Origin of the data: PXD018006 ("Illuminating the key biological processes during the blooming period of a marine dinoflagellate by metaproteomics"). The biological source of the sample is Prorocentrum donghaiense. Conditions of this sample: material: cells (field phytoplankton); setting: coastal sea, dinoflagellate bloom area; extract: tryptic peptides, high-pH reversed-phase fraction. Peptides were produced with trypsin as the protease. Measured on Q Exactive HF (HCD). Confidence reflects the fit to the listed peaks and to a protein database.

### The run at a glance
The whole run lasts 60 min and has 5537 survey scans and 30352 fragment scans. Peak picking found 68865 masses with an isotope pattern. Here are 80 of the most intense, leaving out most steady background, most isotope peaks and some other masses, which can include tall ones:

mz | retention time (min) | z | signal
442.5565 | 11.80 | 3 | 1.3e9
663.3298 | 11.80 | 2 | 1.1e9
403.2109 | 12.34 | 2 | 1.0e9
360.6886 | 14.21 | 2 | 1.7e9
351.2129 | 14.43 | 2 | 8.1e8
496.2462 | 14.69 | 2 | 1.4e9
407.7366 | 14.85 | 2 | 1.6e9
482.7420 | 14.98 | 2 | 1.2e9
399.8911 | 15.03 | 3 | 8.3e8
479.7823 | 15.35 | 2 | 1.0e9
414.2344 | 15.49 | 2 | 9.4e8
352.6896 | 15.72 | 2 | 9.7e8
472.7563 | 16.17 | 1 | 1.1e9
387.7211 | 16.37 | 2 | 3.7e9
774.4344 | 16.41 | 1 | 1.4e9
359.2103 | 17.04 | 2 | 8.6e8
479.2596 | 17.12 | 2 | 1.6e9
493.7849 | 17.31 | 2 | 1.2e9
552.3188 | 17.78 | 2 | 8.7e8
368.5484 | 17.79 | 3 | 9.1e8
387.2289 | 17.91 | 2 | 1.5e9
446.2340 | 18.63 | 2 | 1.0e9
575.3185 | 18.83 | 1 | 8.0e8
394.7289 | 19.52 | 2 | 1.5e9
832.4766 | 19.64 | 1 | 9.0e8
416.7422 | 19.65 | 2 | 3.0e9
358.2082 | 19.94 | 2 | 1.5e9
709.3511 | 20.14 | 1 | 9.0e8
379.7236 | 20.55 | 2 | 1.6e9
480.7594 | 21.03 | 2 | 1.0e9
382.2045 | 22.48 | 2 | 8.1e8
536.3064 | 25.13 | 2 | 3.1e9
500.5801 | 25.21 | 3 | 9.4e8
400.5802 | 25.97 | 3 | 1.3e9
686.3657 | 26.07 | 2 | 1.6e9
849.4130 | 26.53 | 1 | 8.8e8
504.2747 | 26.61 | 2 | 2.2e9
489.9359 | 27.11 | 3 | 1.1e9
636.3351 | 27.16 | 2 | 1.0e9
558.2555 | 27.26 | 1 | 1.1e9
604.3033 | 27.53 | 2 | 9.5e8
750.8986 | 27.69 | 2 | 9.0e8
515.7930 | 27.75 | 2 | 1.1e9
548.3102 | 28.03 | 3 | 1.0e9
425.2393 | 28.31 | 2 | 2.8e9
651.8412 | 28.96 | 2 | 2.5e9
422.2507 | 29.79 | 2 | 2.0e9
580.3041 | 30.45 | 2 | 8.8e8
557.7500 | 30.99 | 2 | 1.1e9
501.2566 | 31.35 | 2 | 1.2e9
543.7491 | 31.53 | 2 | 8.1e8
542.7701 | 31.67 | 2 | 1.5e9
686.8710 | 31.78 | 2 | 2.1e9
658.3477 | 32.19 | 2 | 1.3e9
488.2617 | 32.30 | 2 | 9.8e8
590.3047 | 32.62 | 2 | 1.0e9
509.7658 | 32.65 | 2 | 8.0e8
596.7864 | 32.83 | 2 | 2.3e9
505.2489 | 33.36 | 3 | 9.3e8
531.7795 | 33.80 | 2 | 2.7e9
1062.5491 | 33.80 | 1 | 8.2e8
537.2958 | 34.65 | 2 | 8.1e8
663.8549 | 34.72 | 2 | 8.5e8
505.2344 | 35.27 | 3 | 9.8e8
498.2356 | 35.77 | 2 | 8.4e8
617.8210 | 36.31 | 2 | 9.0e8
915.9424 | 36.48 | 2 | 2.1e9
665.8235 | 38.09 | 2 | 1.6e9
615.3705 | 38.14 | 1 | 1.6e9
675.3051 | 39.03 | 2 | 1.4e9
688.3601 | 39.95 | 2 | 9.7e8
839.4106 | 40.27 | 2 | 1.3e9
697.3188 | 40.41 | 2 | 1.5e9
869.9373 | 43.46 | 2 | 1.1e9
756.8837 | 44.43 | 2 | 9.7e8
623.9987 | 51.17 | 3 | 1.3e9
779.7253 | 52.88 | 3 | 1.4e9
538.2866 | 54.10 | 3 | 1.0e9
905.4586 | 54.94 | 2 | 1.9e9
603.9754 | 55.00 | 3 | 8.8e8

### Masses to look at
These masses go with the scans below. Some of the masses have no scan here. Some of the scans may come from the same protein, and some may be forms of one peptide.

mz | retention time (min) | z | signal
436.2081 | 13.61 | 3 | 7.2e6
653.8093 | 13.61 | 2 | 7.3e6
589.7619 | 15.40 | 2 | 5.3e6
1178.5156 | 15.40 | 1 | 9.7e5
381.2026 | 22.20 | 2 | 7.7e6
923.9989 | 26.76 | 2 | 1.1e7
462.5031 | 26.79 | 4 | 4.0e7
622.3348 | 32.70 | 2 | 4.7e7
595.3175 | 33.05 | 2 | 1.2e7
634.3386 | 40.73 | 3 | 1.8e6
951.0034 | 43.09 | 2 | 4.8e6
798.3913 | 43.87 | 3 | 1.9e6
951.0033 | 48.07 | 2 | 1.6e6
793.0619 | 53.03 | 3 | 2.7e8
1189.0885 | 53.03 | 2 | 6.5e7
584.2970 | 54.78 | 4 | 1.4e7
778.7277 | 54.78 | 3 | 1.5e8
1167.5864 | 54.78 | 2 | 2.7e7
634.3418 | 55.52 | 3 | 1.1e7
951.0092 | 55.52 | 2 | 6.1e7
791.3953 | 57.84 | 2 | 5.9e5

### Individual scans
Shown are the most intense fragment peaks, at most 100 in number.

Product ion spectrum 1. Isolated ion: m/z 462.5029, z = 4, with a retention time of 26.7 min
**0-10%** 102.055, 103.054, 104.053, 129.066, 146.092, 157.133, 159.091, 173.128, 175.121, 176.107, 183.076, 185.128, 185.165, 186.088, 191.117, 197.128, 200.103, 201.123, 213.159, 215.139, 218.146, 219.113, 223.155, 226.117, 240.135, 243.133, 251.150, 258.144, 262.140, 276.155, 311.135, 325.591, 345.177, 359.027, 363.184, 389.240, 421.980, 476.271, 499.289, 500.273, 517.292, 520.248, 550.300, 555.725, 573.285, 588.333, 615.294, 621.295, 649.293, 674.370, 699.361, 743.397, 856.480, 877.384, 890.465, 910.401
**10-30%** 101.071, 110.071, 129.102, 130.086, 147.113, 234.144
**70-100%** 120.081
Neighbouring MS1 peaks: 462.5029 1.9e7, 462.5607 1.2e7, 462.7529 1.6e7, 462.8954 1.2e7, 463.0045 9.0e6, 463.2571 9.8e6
Top candidate: KLKEDEIFAGQAQIEK, 0.90
Source protein: Uncharacterized protein (PCOR1329_LOCUS43130, A0ABN9TWZ5, Prorocentrum cordatum)
Fragment ions:
  147.113 y1
  276.155 y2
  389.240 y3
  517.292 y4
  588.333 y5
  743.397 b6
  856.480 b7
  129.102 y1-H2O
  130.086 y1-NH3
  258.144 y2-H2O
  499.289 y4-H2O
  500.273 y4-NH3
  699.361 y6-NH3
  129.066 internal AG
  186.088 internal GQ
  191.117 internal FA-CO
  200.103 internal QA
  215.139 internal EI-CO
  219.113 internal FA
  243.133 internal EI
  101.071 Q immonium
  102.055 E immonium
  120.081 F immonium

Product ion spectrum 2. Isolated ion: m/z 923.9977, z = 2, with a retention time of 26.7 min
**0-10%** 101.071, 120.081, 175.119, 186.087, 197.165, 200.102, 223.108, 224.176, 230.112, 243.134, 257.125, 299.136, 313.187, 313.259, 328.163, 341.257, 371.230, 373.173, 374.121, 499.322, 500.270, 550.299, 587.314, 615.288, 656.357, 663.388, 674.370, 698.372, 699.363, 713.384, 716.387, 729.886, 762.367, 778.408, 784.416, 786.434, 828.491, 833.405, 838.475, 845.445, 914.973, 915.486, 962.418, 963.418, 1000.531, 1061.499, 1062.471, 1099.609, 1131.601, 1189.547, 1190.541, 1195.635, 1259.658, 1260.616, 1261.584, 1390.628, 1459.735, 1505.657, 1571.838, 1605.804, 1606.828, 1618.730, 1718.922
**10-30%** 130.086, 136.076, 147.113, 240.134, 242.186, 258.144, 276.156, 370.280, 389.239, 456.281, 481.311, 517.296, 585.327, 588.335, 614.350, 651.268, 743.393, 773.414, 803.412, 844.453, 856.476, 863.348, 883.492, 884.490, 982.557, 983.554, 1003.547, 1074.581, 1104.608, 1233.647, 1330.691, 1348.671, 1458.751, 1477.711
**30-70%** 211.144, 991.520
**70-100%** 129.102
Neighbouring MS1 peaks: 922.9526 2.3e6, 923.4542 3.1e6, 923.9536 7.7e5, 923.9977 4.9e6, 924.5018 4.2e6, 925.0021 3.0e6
The same neutral mass as scan 1, in a different charge state and at about the same time. The peaks in common include that scan's b6, b7, y1, y2, y3, y4 and y5.
Top candidate: KLKEDEIFAGQAQIEK, 0.99
Source protein: Uncharacterized protein (PCOR1329_LOCUS43130, A0ABN9TWZ5, Prorocentrum cordatum)
Fragment ions:
  147.113 y1
  276.156 y2
  389.239 y3
  517.296 y4
  588.335 y5
  716.387 y6
  773.414 y7
  844.453 y8
  991.520 y9
  1104.608 y10
  1233.647 y11
  1348.671 y12
  1477.711 y13
  1605.804 y14
  803.412 y14^2+
  242.186 b2
  370.280 b3
  499.322 b4
  614.350 b5
  743.393 b6
  856.476 b7
  1003.547 b8
  1074.581 b9
  1131.601 b10
  1259.658 b11
  1330.691 b12
  1458.751 b13
  729.886 b13^2+
  1571.838 b14
  786.434 b14^2+
  129.102 y1-H2O
  130.086 y1-NH3
  258.144 y2-H2O
  371.230 y3-H2O
  500.270 y4-NH3
  699.363 y6-NH3
  224.176 b2-H2O
  481.311 b4-H2O
  838.475 b7-H2O
  915.486 prec-NH3^2+
  186.087 internal GQ
  200.102 internal QA
  243.134 internal EI
  257.125 internal AGQ
  313.187 internal AQI
  328.163 internal QAQ
  373.173 internal KED
  374.121 internal EDE
  101.071 Q immonium
  120.081 F immonium

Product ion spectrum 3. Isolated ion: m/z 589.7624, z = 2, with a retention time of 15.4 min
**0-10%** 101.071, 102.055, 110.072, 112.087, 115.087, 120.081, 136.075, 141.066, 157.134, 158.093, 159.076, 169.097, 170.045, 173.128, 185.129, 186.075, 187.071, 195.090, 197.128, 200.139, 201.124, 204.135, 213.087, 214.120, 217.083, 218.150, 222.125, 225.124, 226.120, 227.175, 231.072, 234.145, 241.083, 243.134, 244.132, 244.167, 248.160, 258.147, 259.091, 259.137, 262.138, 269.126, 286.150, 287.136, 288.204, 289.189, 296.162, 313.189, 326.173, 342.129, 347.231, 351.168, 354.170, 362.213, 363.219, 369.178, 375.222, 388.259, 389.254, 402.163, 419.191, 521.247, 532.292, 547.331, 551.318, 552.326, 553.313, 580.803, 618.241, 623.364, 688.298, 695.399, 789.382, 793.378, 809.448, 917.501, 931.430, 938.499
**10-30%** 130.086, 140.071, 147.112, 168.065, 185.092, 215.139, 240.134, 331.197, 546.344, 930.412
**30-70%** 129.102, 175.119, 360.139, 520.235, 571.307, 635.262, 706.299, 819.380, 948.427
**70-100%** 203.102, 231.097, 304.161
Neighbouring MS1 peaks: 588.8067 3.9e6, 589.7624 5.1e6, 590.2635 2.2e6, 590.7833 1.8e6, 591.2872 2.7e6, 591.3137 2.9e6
Top candidate: TEELADTDER, 0.99
Source protein: Uncharacterized protein (PCOR1329_LOCUS43130, A0ABN9TWZ5, Prorocentrum cordatum)
Fragment ions:
  175.119 y1
  304.161 y2
  419.191 y3
  520.235 y4
  635.262 y5
  706.299 y6
  819.380 y7
  948.427 y8
  231.097 b2
  360.139 b3
  158.093 y1-NH3
  286.150 y2-H2O
  287.136 y2-NH3
  402.163 y3-NH3
  618.241 y5-NH3
  930.412 y8-H2O
  213.087 b2-H2O
  342.129 b3-H2O
  203.102 a2
  157.134 internal LA-CO
  159.076 internal AD-CO
  185.129 internal LA
  187.071 internal AD
  215.139 internal EL-CO
  217.083 internal DT
  225.124 internal EL-H2O
  241.083 internal EE-H2O
  243.134 internal EL
  259.091 internal EE
  102.055 E immonium
  112.087 R-NH3 immonium

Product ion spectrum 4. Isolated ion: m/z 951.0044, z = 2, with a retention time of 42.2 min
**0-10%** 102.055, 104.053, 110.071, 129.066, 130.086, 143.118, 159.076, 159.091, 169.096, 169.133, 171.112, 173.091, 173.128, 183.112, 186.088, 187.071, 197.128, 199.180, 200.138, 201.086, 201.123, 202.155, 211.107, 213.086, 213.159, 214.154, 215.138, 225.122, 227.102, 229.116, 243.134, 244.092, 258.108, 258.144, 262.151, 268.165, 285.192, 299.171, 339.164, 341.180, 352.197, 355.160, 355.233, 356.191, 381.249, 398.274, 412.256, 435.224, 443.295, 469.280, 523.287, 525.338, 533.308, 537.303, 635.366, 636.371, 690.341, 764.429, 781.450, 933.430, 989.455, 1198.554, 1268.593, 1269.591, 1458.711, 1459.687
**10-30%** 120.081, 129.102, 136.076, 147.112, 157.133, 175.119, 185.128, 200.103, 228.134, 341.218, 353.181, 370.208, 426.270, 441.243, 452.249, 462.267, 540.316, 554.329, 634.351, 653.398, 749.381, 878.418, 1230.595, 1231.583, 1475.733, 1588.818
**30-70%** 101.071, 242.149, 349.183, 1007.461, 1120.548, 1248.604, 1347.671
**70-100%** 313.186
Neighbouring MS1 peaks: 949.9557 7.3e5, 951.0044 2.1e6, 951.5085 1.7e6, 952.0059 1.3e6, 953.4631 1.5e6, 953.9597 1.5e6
Top candidate: IAQLQVQIEEDTAISSR, 0.99
Source protein: Uncharacterized protein (PCOR1329_LOCUS43130, A0ABN9TWZ5, Prorocentrum cordatum)
Fragment ions:
  175.119 y1
  262.151 y2
  349.183 y3
  462.267 y4
  533.308 y5
  634.351 y6
  749.381 y7
  878.418 y8
  1007.461 y9
  1120.548 y10
  1248.604 y11
  1347.671 y12
  1475.733 y13
  1588.818 y14
  185.128 b2
  313.186 b3
  426.270 b4
  554.329 b5
  653.398 b6
  781.450 b7
  989.455 y9-H2O
  1230.595 y11-H2O
  1231.583 y11-NH3
  1458.711 y13-NH3
  537.303 b5-NH3
  636.371 b6-NH3
  764.429 b7-NH3
  157.133 a2
  285.192 a3
  398.274 a4
  173.091 internal TA
  173.128 internal IS-CO
  183.112 internal IS-H2O
  200.103 internal AQ
  200.138 internal QV-CO
  201.123 internal IS
  214.154 internal QL-CO
  215.138 internal IE-CO
  225.122 internal IE-H2O
  228.134 internal QV
  242.149 internal QL
  243.134 internal IE
  341.218 internal LQV
  356.191 internal QVQ
  370.208 internal QLQ
  441.243 internal AQLQ
  101.071 Q immonium
  102.055 E immonium

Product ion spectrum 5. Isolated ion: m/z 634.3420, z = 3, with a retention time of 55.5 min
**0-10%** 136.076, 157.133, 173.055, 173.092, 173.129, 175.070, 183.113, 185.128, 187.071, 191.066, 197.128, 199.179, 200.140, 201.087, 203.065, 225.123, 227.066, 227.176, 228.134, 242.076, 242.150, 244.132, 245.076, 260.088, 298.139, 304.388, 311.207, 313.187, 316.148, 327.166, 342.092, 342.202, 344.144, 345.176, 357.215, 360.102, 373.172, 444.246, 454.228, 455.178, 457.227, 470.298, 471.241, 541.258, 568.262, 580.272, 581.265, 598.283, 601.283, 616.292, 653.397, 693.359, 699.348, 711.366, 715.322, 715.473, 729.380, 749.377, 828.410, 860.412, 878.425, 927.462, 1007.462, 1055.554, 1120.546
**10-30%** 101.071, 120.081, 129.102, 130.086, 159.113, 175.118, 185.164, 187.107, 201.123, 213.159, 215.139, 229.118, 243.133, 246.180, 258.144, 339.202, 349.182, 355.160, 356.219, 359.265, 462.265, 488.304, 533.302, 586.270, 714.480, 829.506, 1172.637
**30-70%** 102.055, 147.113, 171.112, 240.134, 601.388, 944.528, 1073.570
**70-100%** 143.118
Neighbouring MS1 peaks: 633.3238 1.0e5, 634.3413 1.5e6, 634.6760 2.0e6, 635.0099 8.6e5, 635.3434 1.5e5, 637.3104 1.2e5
Same neutral mass as scan 4, in a different charge state, but 13 min later. Shared peaks include scan 4's y1, y3, y4, y5, y7, y8, y9 and y10.
Top candidate: IAQLQVQIEEDTAISSR, 0.90
Source protein: Uncharacterized protein (PCOR1329_LOCUS43130, A0ABN9TWZ5, Prorocentrum cordatum)
Fragment ions:
  175.118 y1
  349.182 y3
  462.265 y4
  533.302 y5
  749.377 y7
  878.425 y8
  1007.462 y9
  1120.546 y10
  185.128 b2
  313.187 b3
  653.397 b6
  860.412 y8-H2O
  616.292 y11-NH3^2+
  157.133 a2
  101.071 Q immonium
  102.055 E immonium

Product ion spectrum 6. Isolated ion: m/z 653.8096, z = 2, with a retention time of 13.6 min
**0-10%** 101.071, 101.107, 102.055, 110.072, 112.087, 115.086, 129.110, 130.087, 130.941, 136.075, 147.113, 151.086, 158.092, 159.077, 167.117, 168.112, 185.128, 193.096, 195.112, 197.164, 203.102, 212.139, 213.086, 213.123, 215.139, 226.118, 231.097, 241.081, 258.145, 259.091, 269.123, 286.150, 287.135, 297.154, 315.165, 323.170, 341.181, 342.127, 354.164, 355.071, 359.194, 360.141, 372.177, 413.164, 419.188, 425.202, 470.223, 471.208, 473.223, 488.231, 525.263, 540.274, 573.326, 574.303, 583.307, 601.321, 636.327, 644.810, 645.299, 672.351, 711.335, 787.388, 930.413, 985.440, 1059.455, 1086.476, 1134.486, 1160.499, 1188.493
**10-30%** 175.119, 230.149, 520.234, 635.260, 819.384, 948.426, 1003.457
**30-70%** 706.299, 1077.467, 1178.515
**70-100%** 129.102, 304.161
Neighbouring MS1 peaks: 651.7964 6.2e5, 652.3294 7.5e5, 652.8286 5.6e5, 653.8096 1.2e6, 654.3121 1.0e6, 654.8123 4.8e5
Against scan 3, this peptide measures about 128.09 Da heavier. Recurring here: that scan's y1, y2, y3, y4, y5, y6, y7 and y8. Shifted by that mass: that scan's b2 to 359.194 (b3 here), b3 to 488.231 (b4 here).
Top candidate: KTEELADTDER, 0.99
Source protein: Uncharacterized protein (PCOR1329_LOCUS43130, A0ABN9TWZ5, Prorocentrum cordatum)
Fragment ions:
  175.119 y1
  304.161 y2
  419.188 y3
  520.234 y4
  635.260 y5
  706.299 y6
  819.384 y7
  948.426 y8
  1077.467 y9
  1178.515 y10
  230.149 b2
  359.194 b3
  488.231 b4
  601.321 b5
  672.351 b6
  787.388 b7
  1003.457 b9
  158.092 y1-NH3
  286.150 y2-H2O
  287.135 y2-NH3
  930.413 y8-H2O
  1059.455 y9-H2O
  1160.499 y10-H2O
  212.139 b2-H2O
  213.123 b2-NH3
  341.181 b3-H2O
  470.223 b4-H2O
  471.208 b4-NH3
  583.307 b5-H2O
  985.440 b9-H2O
  101.107 a1
  573.326 a5
  644.810 prec-H2O^2+
  645.299 prec-NH3^2+
  185.128 internal LA
  203.102 internal TE-CO
  213.086 internal TE-H2O
  231.097 internal TE
  241.081 internal EE-H2O
  259.091 internal EE
  342.127 internal TEE-H2O
  354.164 internal EEL-H2O
  360.141 internal TEE
  372.177 internal EEL
  473.223 internal TEEL
  102.055 E immonium
  112.087 R-NH3 immonium

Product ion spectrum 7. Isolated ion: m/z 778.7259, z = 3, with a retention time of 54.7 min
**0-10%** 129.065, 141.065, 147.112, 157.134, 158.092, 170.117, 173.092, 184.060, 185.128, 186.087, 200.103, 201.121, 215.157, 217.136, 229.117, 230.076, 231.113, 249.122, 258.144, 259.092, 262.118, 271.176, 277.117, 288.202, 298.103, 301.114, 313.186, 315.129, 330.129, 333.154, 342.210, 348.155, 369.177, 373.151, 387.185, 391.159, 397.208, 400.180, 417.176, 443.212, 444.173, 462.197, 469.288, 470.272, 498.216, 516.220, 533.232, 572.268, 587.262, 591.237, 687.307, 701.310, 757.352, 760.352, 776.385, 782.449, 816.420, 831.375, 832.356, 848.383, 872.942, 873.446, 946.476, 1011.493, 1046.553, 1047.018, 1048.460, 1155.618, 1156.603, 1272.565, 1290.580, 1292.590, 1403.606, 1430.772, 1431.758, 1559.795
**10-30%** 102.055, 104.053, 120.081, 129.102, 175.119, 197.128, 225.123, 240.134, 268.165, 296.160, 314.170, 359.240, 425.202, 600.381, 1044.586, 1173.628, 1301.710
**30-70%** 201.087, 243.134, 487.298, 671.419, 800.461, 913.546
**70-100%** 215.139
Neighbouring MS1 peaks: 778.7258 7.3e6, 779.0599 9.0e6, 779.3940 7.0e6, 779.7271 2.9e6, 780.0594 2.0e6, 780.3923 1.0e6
Top candidate: ELAEFNAEEKEMLEAIQALR, 0.99
Source protein: Uncharacterized protein (PCOR1329_LOCUS43130, A0ABN9TWZ5, Prorocentrum cordatum)
Fragment ions:
  175.119 y1
  288.202 y2
  359.240 y3
  487.298 y4
  600.381 y5
  671.419 y6
  800.461 y7
  913.546 y8
  1044.586 y9
  1173.628 y10
  1301.710 y11
  1430.772 y12
  1559.795 y13
  872.942 y15^2+
  946.476 y16^2+
  243.134 b2
  314.170 b3
  443.212 b4
  1290.580 b11
  158.092 y1-NH3
  271.176 y2-NH3
  342.210 y3-NH3
  469.288 y4-H2O
  470.272 y4-NH3
  782.449 y7-H2O
  1155.618 y10-H2O
  1156.603 y10-NH3
  225.123 b2-H2O
  296.160 b3-H2O
  425.202 b4-H2O
  572.268 b5-H2O
  757.352 b7-H2O
  1272.565 b11-H2O
  1403.606 b12-H2O
  102.055 a1
  215.139 a2
  157.134 internal LA-CO
  173.092 internal AE-CO
  185.128 internal LA
  186.087 internal NA
  200.103 internal QA
  201.087 internal AE
  240.134 internal EK-H2O
  249.122 internal EF-CO
  258.144 internal EK
  259.092 internal EE
  262.118 internal FN
  277.117 internal EF
  313.186 internal AIQ
  315.129 internal NAE
  330.129 internal AEE
  333.154 internal FNA
  348.155 internal AEF
  369.177 internal EEK-H2O
  373.151 internal EFN-H2O
  387.185 internal EEK
  391.159 internal EFN
  444.173 internal NAEE
  462.197 internal AEFN
  104.053 M immonium
  120.081 F immonium
  873.446 y15^2+ isotope

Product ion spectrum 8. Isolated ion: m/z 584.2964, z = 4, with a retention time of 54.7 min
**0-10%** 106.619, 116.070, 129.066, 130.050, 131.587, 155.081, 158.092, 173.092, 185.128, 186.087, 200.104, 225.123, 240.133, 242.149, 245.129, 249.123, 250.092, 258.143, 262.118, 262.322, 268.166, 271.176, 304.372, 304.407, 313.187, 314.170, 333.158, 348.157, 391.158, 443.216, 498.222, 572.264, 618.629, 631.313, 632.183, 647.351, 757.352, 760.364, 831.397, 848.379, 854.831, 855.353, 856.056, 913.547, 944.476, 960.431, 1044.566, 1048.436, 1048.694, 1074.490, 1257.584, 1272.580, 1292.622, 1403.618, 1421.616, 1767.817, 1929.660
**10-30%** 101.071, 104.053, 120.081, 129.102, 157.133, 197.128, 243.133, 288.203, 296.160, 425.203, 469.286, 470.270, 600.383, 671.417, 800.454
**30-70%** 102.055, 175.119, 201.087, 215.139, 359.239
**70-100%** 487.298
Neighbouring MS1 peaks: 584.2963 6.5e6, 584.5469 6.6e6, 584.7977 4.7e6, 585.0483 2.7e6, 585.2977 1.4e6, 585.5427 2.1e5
Same neutral mass as scan 7, in a different charge state and at about the same time. The peaks in common include scan 7's y1, y2, y3, y4, y5, y6, y7 and y8.
Top candidate: ELAEFNAEEKEMLEAIQALR, 0.99
Source protein: Uncharacterized protein (PCOR1329_LOCUS43130, A0ABN9TWZ5, Prorocentrum cordatum)
Fragment ions:
  175.119 y1
  288.203 y2
  359.239 y3
  487.298 y4
  600.383 y5
  671.417 y6
  800.454 y7
  913.547 y8
  243.133 b2
  314.170 b3
  443.216 b4
  1421.616 b12
  158.092 y1-NH3
  271.176 y2-NH3
  469.286 y4-H2O
  470.270 y4-NH3
  225.123 b2-H2O
  296.160 b3-H2O
  425.203 b4-H2O
  572.264 b5-H2O
  757.352 b7-H2O
  1272.580 b11-H2O
  1403.618 b12-H2O
  102.055 a1
  215.139 a2
  157.133 internal LA-CO
  173.092 internal AE-CO
  185.128 internal LA
  186.087 internal NA
  200.104 internal QA
  201.087 internal AE
  240.133 internal EK-H2O
  242.149 internal IQ
  245.129 internal ML
  258.143 internal EK
  262.118 internal FN
  313.187 internal AIQ
  333.158 internal FNA
  348.157 internal AEF
  391.158 internal EFN
  101.071 Q immonium
  104.053 M immonium
  120.081 F immonium

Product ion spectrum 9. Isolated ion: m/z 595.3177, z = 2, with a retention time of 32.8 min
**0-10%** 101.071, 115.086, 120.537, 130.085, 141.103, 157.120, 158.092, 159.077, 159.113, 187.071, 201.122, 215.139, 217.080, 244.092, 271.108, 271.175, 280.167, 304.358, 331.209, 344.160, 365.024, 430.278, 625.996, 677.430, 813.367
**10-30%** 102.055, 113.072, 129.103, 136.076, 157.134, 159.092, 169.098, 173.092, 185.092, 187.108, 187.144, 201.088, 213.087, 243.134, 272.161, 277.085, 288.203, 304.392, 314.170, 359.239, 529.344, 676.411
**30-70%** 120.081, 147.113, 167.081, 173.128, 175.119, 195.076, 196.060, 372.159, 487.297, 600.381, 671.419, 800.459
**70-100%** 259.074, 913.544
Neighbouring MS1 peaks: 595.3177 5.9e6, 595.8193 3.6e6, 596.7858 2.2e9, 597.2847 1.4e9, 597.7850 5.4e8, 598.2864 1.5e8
Compared with scan 7, the neutral mass is about 1144.54 Da lighter. Shared peaks include that scan's y1, y2, y3, y4, y5, y6, y7 and y8.
Top candidate: EM(ox)LEAIQALR, 0.99
Source protein: Uncharacterized protein (PCOR1329_LOCUS43130, A0ABN9TWZ5, Prorocentrum cordatum)
Fragment ions:
  175.119 y1
  288.203 y2
  359.239 y3
  487.297 y4
  600.381 y5
  671.419 y6
  800.459 y7
  913.544 y8
  277.085 b2
  158.092 y1-NH3
  271.175 y2-NH3
  213.087 b2-CH4SO
  259.074 b2-H2O
  372.159 b3-H2O
  102.055 a1
  173.092 internal EA-CO
  201.088 internal EA
  215.139 internal LE-CO
  243.134 internal LE
  314.170 internal LEA
  101.071 Q immonium

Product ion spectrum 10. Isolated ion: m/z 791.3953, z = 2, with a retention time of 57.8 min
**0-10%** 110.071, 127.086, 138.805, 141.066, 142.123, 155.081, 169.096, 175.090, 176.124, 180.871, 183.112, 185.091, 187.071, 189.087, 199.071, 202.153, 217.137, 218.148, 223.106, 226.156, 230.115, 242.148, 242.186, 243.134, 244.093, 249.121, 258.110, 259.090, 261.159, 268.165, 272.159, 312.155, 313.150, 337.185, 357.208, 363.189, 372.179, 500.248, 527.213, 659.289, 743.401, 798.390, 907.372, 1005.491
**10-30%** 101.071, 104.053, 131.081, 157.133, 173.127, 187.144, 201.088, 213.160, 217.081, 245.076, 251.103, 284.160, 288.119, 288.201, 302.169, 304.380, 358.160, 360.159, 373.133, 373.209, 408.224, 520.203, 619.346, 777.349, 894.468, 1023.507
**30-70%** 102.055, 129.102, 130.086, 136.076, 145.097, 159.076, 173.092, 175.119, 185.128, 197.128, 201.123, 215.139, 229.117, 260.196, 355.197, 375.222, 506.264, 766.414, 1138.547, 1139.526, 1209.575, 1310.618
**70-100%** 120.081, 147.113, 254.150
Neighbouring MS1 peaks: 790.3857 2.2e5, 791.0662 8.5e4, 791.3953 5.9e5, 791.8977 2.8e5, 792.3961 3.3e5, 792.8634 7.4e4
Top candidate: ASLTADEQFLMDLK, 0.99
Source protein: Uncharacterized protein (PCOR1329_LOCUS43130, A0ABN9TWZ5, Prorocentrum cordatum)
Fragment ions:
  147.113 y1
  260.196 y2
  375.222 y3
  506.264 y4
  619.346 y5
  766.414 y6
  894.468 y7
  1023.507 y8
  1138.547 y9
  1209.575 y10
  1310.618 y11
  159.076 b2
  272.159 b3
  373.209 b4
  129.102 y1-H2O
  130.086 y1-NH3
  242.186 y2-H2O
  357.208 y3-H2O
  1005.491 y8-H2O
  141.066 b2-H2O
  254.150 b3-H2O
  355.197 b4-H2O
  131.081 a2
  145.097 internal TA-CO
  155.081 internal TA-H2O
  173.092 internal TA
  173.127 internal SL-CO
  183.112 internal SL-H2O
  187.071 internal AD
  187.144 internal LT-CO
  197.128 internal LT-H2O
  201.123 internal SL
  215.139 internal LT
  217.081 internal DE-CO
  229.117 internal DL
  245.076 internal DE
  258.110 internal EQ
  261.159 internal FL
  284.160 internal SLT-H2O
  288.119 internal TAD
  302.169 internal SLT
  360.159 internal LMD
  373.133 internal DEQ
  520.203 internal DEQF
  101.071 Q immonium
  102.055 E immonium
  104.053 M immonium
  120.081 F immonium

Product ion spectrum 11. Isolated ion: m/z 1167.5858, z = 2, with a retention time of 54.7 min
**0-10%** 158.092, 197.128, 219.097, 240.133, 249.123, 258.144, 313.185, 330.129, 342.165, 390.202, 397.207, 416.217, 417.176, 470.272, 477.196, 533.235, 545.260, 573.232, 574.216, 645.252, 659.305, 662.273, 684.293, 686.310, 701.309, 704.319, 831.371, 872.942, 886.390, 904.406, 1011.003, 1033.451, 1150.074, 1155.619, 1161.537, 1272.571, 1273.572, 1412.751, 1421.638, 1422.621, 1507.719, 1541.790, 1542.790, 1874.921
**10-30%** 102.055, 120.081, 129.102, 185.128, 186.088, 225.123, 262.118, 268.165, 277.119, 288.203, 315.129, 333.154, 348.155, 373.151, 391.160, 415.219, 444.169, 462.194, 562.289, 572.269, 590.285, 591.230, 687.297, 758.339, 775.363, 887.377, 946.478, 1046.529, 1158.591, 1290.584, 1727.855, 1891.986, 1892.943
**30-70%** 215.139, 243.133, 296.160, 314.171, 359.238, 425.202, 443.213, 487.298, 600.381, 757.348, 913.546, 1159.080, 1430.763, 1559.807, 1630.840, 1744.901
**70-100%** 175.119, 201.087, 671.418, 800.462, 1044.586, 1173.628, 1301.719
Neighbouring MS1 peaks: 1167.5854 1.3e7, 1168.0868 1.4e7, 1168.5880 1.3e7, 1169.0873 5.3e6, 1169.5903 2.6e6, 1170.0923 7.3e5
The same neutral mass as scan 8, in a different charge state and at about the same time. The peaks in common include scan 8's y1, y2, y3, y4, y5, y6, y7 and y8.
Top candidate: ELAEFNAEEKEMLEAIQALR, 0.99
Source protein: Uncharacterized protein (PCOR1329_LOCUS43130, A0ABN9TWZ5, Prorocentrum cordatum)
Fragment ions:
  175.119 y1
  288.203 y2
  359.238 y3
  487.298 y4
  600.381 y5
  671.418 y6
  800.462 y7
  913.546 y8
  1044.586 y9
  1173.628 y10
  1301.719 y11
  1430.763 y12
  1559.807 y13
  1630.840 y14
  1744.901 y15
  872.942 y15^2+
  946.478 y16^2+
  1011.003 y17^2+
  1046.529 y18^2+
  243.133 b2
  314.171 b3
  443.213 b4
  590.285 b5
  704.319 b6
  775.363 b7
  904.406 b8
  1033.451 b9
  1161.537 b10
  1290.584 b11
  1421.638 b12
  158.092 y1-NH3
  470.272 y4-NH3
  1155.619 y10-H2O
  1412.751 y12-H2O
  1541.790 y13-H2O
  1542.790 y13-NH3
  1727.855 y15-NH3
  1874.921 y16-NH3
  225.123 b2-H2O
  296.160 b3-H2O
  425.202 b4-H2O
  572.269 b5-H2O
  686.310 b6-H2O
  687.297 b6-NH3
  757.348 b7-H2O
  758.339 b7-NH3
  886.390 b8-H2O
  887.377 b8-NH3
  1272.571 b11-H2O
  1273.572 b11-NH3
  102.055 a1
  215.139 a2
  415.219 a4
  562.289 a5
  1158.591 prec-H2O^2+
  1159.080 prec-NH3^2+
  185.128 internal LA
  186.088 internal NA
  201.087 internal AE
  240.133 internal EK-H2O
  249.123 internal EF-CO
  258.144 internal EK
  262.118 internal FN
  277.119 internal EF
  313.185 internal AIQ
  315.129 internal NAE
  330.129 internal AEE
  333.154 internal FNA
  348.155 internal AEF
  373.151 internal EFN-H2O
  391.160 internal EFN
  444.169 internal NAEE
  120.081 F immonium

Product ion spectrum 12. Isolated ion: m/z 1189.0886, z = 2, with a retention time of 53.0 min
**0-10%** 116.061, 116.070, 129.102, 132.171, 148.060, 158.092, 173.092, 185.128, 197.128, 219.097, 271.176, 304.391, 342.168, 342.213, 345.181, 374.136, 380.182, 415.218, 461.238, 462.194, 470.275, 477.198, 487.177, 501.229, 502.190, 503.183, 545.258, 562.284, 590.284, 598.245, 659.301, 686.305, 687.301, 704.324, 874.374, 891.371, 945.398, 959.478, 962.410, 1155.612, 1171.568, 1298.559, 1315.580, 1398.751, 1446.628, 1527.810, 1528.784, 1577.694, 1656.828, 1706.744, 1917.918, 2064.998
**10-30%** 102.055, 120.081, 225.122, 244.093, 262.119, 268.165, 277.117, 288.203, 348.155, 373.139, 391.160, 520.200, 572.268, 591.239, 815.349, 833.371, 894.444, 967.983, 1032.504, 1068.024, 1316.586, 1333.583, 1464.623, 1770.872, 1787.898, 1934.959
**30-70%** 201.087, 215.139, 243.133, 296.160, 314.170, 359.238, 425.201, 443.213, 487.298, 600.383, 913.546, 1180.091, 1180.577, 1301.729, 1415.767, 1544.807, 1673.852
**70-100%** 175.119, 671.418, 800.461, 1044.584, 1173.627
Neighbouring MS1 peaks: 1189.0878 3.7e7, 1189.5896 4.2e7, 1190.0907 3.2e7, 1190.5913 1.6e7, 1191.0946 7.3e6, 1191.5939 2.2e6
Top candidate: unknown

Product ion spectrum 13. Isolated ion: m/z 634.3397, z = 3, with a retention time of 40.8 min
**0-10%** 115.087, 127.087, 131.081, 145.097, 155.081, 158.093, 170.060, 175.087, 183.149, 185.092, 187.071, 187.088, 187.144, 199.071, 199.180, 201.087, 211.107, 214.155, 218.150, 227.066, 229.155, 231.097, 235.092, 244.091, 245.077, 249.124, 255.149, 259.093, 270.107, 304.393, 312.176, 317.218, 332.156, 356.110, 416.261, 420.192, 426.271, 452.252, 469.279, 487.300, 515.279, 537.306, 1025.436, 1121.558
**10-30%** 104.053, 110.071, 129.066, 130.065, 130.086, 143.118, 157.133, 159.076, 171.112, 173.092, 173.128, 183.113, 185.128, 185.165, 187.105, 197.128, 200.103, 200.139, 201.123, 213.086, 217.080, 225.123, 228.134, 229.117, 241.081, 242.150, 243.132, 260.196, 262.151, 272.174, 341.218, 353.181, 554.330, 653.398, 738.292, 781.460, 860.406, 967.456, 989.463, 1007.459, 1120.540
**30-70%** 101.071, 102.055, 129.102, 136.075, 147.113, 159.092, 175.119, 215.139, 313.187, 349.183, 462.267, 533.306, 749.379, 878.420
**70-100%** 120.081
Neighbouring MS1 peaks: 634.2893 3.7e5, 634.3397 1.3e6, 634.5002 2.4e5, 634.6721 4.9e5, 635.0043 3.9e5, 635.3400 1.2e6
The same neutral mass as scan 4, at another charge. Recurring here: that scan's y2, y3, y4, y5, y7, y8, y9 and y10.
Top candidate: IAQLQVQIEEDTAISSR, 0.99
Source protein: Uncharacterized protein (PCOR1329_LOCUS43130, A0ABN9TWZ5, Prorocentrum cordatum)
Fragment ions:
  175.119 y1
  262.151 y2
  349.183 y3
  462.267 y4
  533.306 y5
  749.379 y7
  878.420 y8
  1007.459 y9
  1120.540 y10
  185.128 b2
  313.187 b3
  426.271 b4
  554.330 b5
  653.398 b6
  781.460 b7
  158.093 y1-NH3
  332.156 y3-NH3
  860.406 y8-H2O
  537.306 b5-NH3
  157.133 a2
  341.218 internal LQV
  469.279 internal QLQV
  101.071 Q immonium
  102.055 E immonium

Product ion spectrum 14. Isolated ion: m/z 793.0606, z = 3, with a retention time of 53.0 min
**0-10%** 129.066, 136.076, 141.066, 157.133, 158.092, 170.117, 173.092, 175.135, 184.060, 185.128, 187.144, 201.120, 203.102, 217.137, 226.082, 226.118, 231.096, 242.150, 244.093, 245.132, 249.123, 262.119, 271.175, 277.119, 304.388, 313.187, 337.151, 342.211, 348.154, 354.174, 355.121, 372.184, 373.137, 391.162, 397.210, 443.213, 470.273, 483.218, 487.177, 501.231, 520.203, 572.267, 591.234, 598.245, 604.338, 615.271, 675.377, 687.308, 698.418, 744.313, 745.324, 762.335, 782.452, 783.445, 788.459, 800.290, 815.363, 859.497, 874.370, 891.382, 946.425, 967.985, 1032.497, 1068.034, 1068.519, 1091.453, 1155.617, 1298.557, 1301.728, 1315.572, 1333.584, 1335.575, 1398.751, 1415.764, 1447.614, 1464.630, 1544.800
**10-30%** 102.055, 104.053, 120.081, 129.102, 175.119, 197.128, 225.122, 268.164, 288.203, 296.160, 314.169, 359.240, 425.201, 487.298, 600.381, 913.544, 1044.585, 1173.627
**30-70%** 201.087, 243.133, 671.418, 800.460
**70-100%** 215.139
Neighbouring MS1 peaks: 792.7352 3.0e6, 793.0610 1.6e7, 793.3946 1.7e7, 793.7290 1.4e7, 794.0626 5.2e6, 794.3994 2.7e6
Compared with scan 11, this peptide measures about 43.00 Da heavier. The peaks in common include that scan's y3, y4, y5, y6, y7, y8, y9 and y10. Moved by the same mass, divided by the ion's charge: that scan's b11 to 1333.584, b12 to 1464.630, y16^2+ to 967.985, y17^2+ to 1032.497.
Top candidate: ELAEFNAEEK(carb)EMLEAIQALR, 0.55
Source protein: Uncharacterized protein (PCOR1329_LOCUS43130, A0ABN9TWZ5, Prorocentrum cordatum), if the peptide is right
Fragment ions:
  175.119 y1
  288.203 y2
  359.240 y3
  487.298 y4
  600.381 y5
  671.418 y6
  800.460 y7
  913.544 y8
  1044.585 y9
  1173.627 y10
  967.985 y16^2+
  1032.497 y17^2+
  243.133 b2
  314.169 b3
  443.213 b4
  1333.584 b11
  1464.630 b12
  158.092 y1-NH3
  271.175 y2-NH3
  342.211 y3-NH3
  470.273 y4-NH3
  782.452 y7-H2O
  1155.617 y10-H2O
  225.122 b2-H2O
  296.160 b3-H2O
  425.201 b4-H2O
  572.267 b5-H2O
  1315.572 b11-H2O
  1447.614 b12-NH3
  102.055 a1
  215.139 a2
  157.133 internal LA-CO
  173.092 internal AE-CO
  185.128 internal LA
  201.087 internal AE
  217.137 internal ML-CO
  242.150 internal IQ
  245.132 internal ML
  249.123 internal EF-CO
  262.119 internal FN
  277.119 internal EF
  313.187 internal AIQ
  348.154 internal AEF
  391.162 internal EFN
  501.231 internal AEEK(carb)
  104.053 M immonium
  120.081 F immonium

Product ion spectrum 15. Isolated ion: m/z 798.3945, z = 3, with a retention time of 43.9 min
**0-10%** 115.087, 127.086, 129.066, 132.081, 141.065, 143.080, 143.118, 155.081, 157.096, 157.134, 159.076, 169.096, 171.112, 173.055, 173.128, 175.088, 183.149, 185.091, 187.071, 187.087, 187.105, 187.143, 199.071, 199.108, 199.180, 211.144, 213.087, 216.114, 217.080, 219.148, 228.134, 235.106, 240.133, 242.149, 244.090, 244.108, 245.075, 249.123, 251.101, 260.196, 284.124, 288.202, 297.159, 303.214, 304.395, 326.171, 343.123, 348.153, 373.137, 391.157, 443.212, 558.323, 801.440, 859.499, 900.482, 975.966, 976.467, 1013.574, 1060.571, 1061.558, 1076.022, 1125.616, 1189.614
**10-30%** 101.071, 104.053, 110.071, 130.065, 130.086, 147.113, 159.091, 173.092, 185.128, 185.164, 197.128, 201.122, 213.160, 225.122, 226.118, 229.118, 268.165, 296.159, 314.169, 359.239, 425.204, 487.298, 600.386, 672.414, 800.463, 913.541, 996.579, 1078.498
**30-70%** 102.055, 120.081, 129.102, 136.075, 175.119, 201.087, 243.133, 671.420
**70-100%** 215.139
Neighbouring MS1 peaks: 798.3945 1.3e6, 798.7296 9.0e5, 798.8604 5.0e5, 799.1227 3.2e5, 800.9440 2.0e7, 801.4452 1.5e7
Relative to scan 11, this peptide measures about 59.00 Da heavier. The peaks in common include that scan's y1, y2, y3, y4, y5, y6, y7 and y8. Shifted by that mass, divided by the ion's charge: scan 11's y16^2+ to 975.966, y18^2+ to 1076.022.
Top candidate: ELAEFNAEEK(carb)EM(ox)LEAIQALR, 0.75
Source protein: Uncharacterized protein (PCOR1329_LOCUS43130, A0ABN9TWZ5, Prorocentrum cordatum), if the peptide is right
Fragment ions:
  175.119 y1
  288.202 y2
  359.239 y3
  487.298 y4
  600.386 y5
  671.420 y6
  800.463 y7
  913.541 y8
  1060.571 y9
  1189.614 y10
  975.966 y16^2+
  1076.022 y18^2+
  243.133 b2
  314.169 b3
  443.212 b4
  996.579 y9-CH4SO
  1125.616 y10-CH4SO
  225.122 b2-H2O
  296.159 b3-H2O
  425.204 b4-H2O
  102.055 a1
  215.139 a2
  157.134 internal LA-CO
  173.092 internal AE-CO
  185.128 internal LA
  201.087 internal AE
  242.149 internal IQ
  348.153 internal AEF
  391.157 internal EFN
  101.071 Q immonium
  104.053 M immonium
  120.081 F immonium
  976.467 y16^2+ isotope

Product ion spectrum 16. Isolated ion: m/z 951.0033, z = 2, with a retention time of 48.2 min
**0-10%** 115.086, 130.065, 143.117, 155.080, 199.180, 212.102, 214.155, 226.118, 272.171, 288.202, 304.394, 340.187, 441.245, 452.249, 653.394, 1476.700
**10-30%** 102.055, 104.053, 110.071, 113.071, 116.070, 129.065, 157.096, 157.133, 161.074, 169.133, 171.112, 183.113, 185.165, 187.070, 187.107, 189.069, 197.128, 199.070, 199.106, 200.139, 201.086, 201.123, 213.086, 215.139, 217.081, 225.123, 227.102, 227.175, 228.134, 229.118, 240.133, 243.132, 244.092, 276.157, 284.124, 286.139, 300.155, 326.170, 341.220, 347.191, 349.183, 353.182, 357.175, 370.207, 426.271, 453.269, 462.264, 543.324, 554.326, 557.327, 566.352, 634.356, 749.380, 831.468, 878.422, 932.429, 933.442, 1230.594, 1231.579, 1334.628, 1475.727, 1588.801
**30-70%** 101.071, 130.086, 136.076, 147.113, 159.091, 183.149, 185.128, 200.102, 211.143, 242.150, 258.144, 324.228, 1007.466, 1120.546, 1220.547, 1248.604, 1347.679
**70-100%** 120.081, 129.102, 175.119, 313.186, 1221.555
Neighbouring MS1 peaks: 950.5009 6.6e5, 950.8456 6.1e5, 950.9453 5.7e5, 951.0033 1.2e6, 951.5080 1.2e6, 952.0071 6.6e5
The same precursor as scan 4, but 6 min later. The peaks in common include scan 4's y7, y8, y9, y10, y11, y12, y13 and y14.
Top candidate: IAQLQVQIEEDTAISSR, 0.99
Source protein: Uncharacterized protein (PCOR1329_LOCUS43130, A0ABN9TWZ5, Prorocentrum cordatum)
Fragment ions:
  175.119 y1
  349.183 y3
  462.264 y4
  634.356 y6
  749.380 y7
  878.422 y8
  1007.466 y9
  1120.546 y10
  1248.604 y11
  1347.679 y12
  1475.727 y13
  1588.801 y14
  185.128 b2
  313.186 b3
  426.271 b4
  554.326 b5
  653.394 b6
  1230.594 y11-H2O
  1231.579 y11-NH3
  157.133 a2
  341.220 internal LQV
  370.207 internal QLQ
  441.245 internal AQLQ
  101.071 Q immonium
  102.055 E immonium

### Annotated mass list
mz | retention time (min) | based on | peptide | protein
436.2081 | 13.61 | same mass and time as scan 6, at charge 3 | KTEELADTDER | Uncharacterized protein (A0ABN9TWZ5)
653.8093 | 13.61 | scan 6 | KTEELADTDER | Uncharacterized protein (A0ABN9TWZ5)
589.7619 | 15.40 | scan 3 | TEELADTDER | Uncharacterized protein (A0ABN9TWZ5)
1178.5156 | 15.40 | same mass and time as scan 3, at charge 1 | TEELADTDER | Uncharacterized protein (A0ABN9TWZ5)
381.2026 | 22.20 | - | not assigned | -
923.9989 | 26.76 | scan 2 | KLKEDEIFAGQAQIEK | Uncharacterized protein (A0ABN9TWZ5)
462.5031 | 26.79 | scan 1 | KLKEDEIFAGQAQIEK | Uncharacterized protein (A0ABN9TWZ5)
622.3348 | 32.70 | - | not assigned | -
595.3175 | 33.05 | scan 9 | EM(ox)LEAIQALR | Uncharacterized protein (A0ABN9TWZ5)
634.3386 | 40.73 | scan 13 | IAQLQVQIEEDTAISSR | Uncharacterized protein (A0ABN9TWZ5)
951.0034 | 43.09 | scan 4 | IAQLQVQIEEDTAISSR | Uncharacterized protein (A0ABN9TWZ5)
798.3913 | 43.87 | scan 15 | ELAEFNAEEK(carb)EM(ox)LEAIQALR (uncertain) | Uncharacterized protein (A0ABN9TWZ5), if the peptide is right
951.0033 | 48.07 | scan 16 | IAQLQVQIEEDTAISSR | Uncharacterized protein (A0ABN9TWZ5)
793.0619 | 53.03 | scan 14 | ELAEFNAEEK(carb)EMLEAIQALR (uncertain) | Uncharacterized protein (A0ABN9TWZ5), if the peptide is right
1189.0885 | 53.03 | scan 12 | not assigned | -
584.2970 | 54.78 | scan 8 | ELAEFNAEEKEMLEAIQALR | Uncharacterized protein (A0ABN9TWZ5)
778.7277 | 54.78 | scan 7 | ELAEFNAEEKEMLEAIQALR | Uncharacterized protein (A0ABN9TWZ5)
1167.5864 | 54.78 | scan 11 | ELAEFNAEEKEMLEAIQALR | Uncharacterized protein (A0ABN9TWZ5)
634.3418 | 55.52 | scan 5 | IAQLQVQIEEDTAISSR | Uncharacterized protein (A0ABN9TWZ5)
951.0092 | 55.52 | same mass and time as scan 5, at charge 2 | IAQLQVQIEEDTAISSR | Uncharacterized protein (A0ABN9TWZ5)
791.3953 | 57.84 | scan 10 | ASLTADEQFLMDLK | Uncharacterized protein (A0ABN9TWZ5)

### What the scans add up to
- Scans 1, 2, 3, 4, 5, 6, 7, 8, 9, 10, 11, 13 and 16: 7 peptides of Uncharacterized protein (PCOR1329_LOCUS43130, A0ABN9TWZ5, Prorocentrum cordatum). These scans cover residues 30-46, 75-94, 208-234 and 247-260 of its 481 residues. Scans 14 and 15 may belong here too.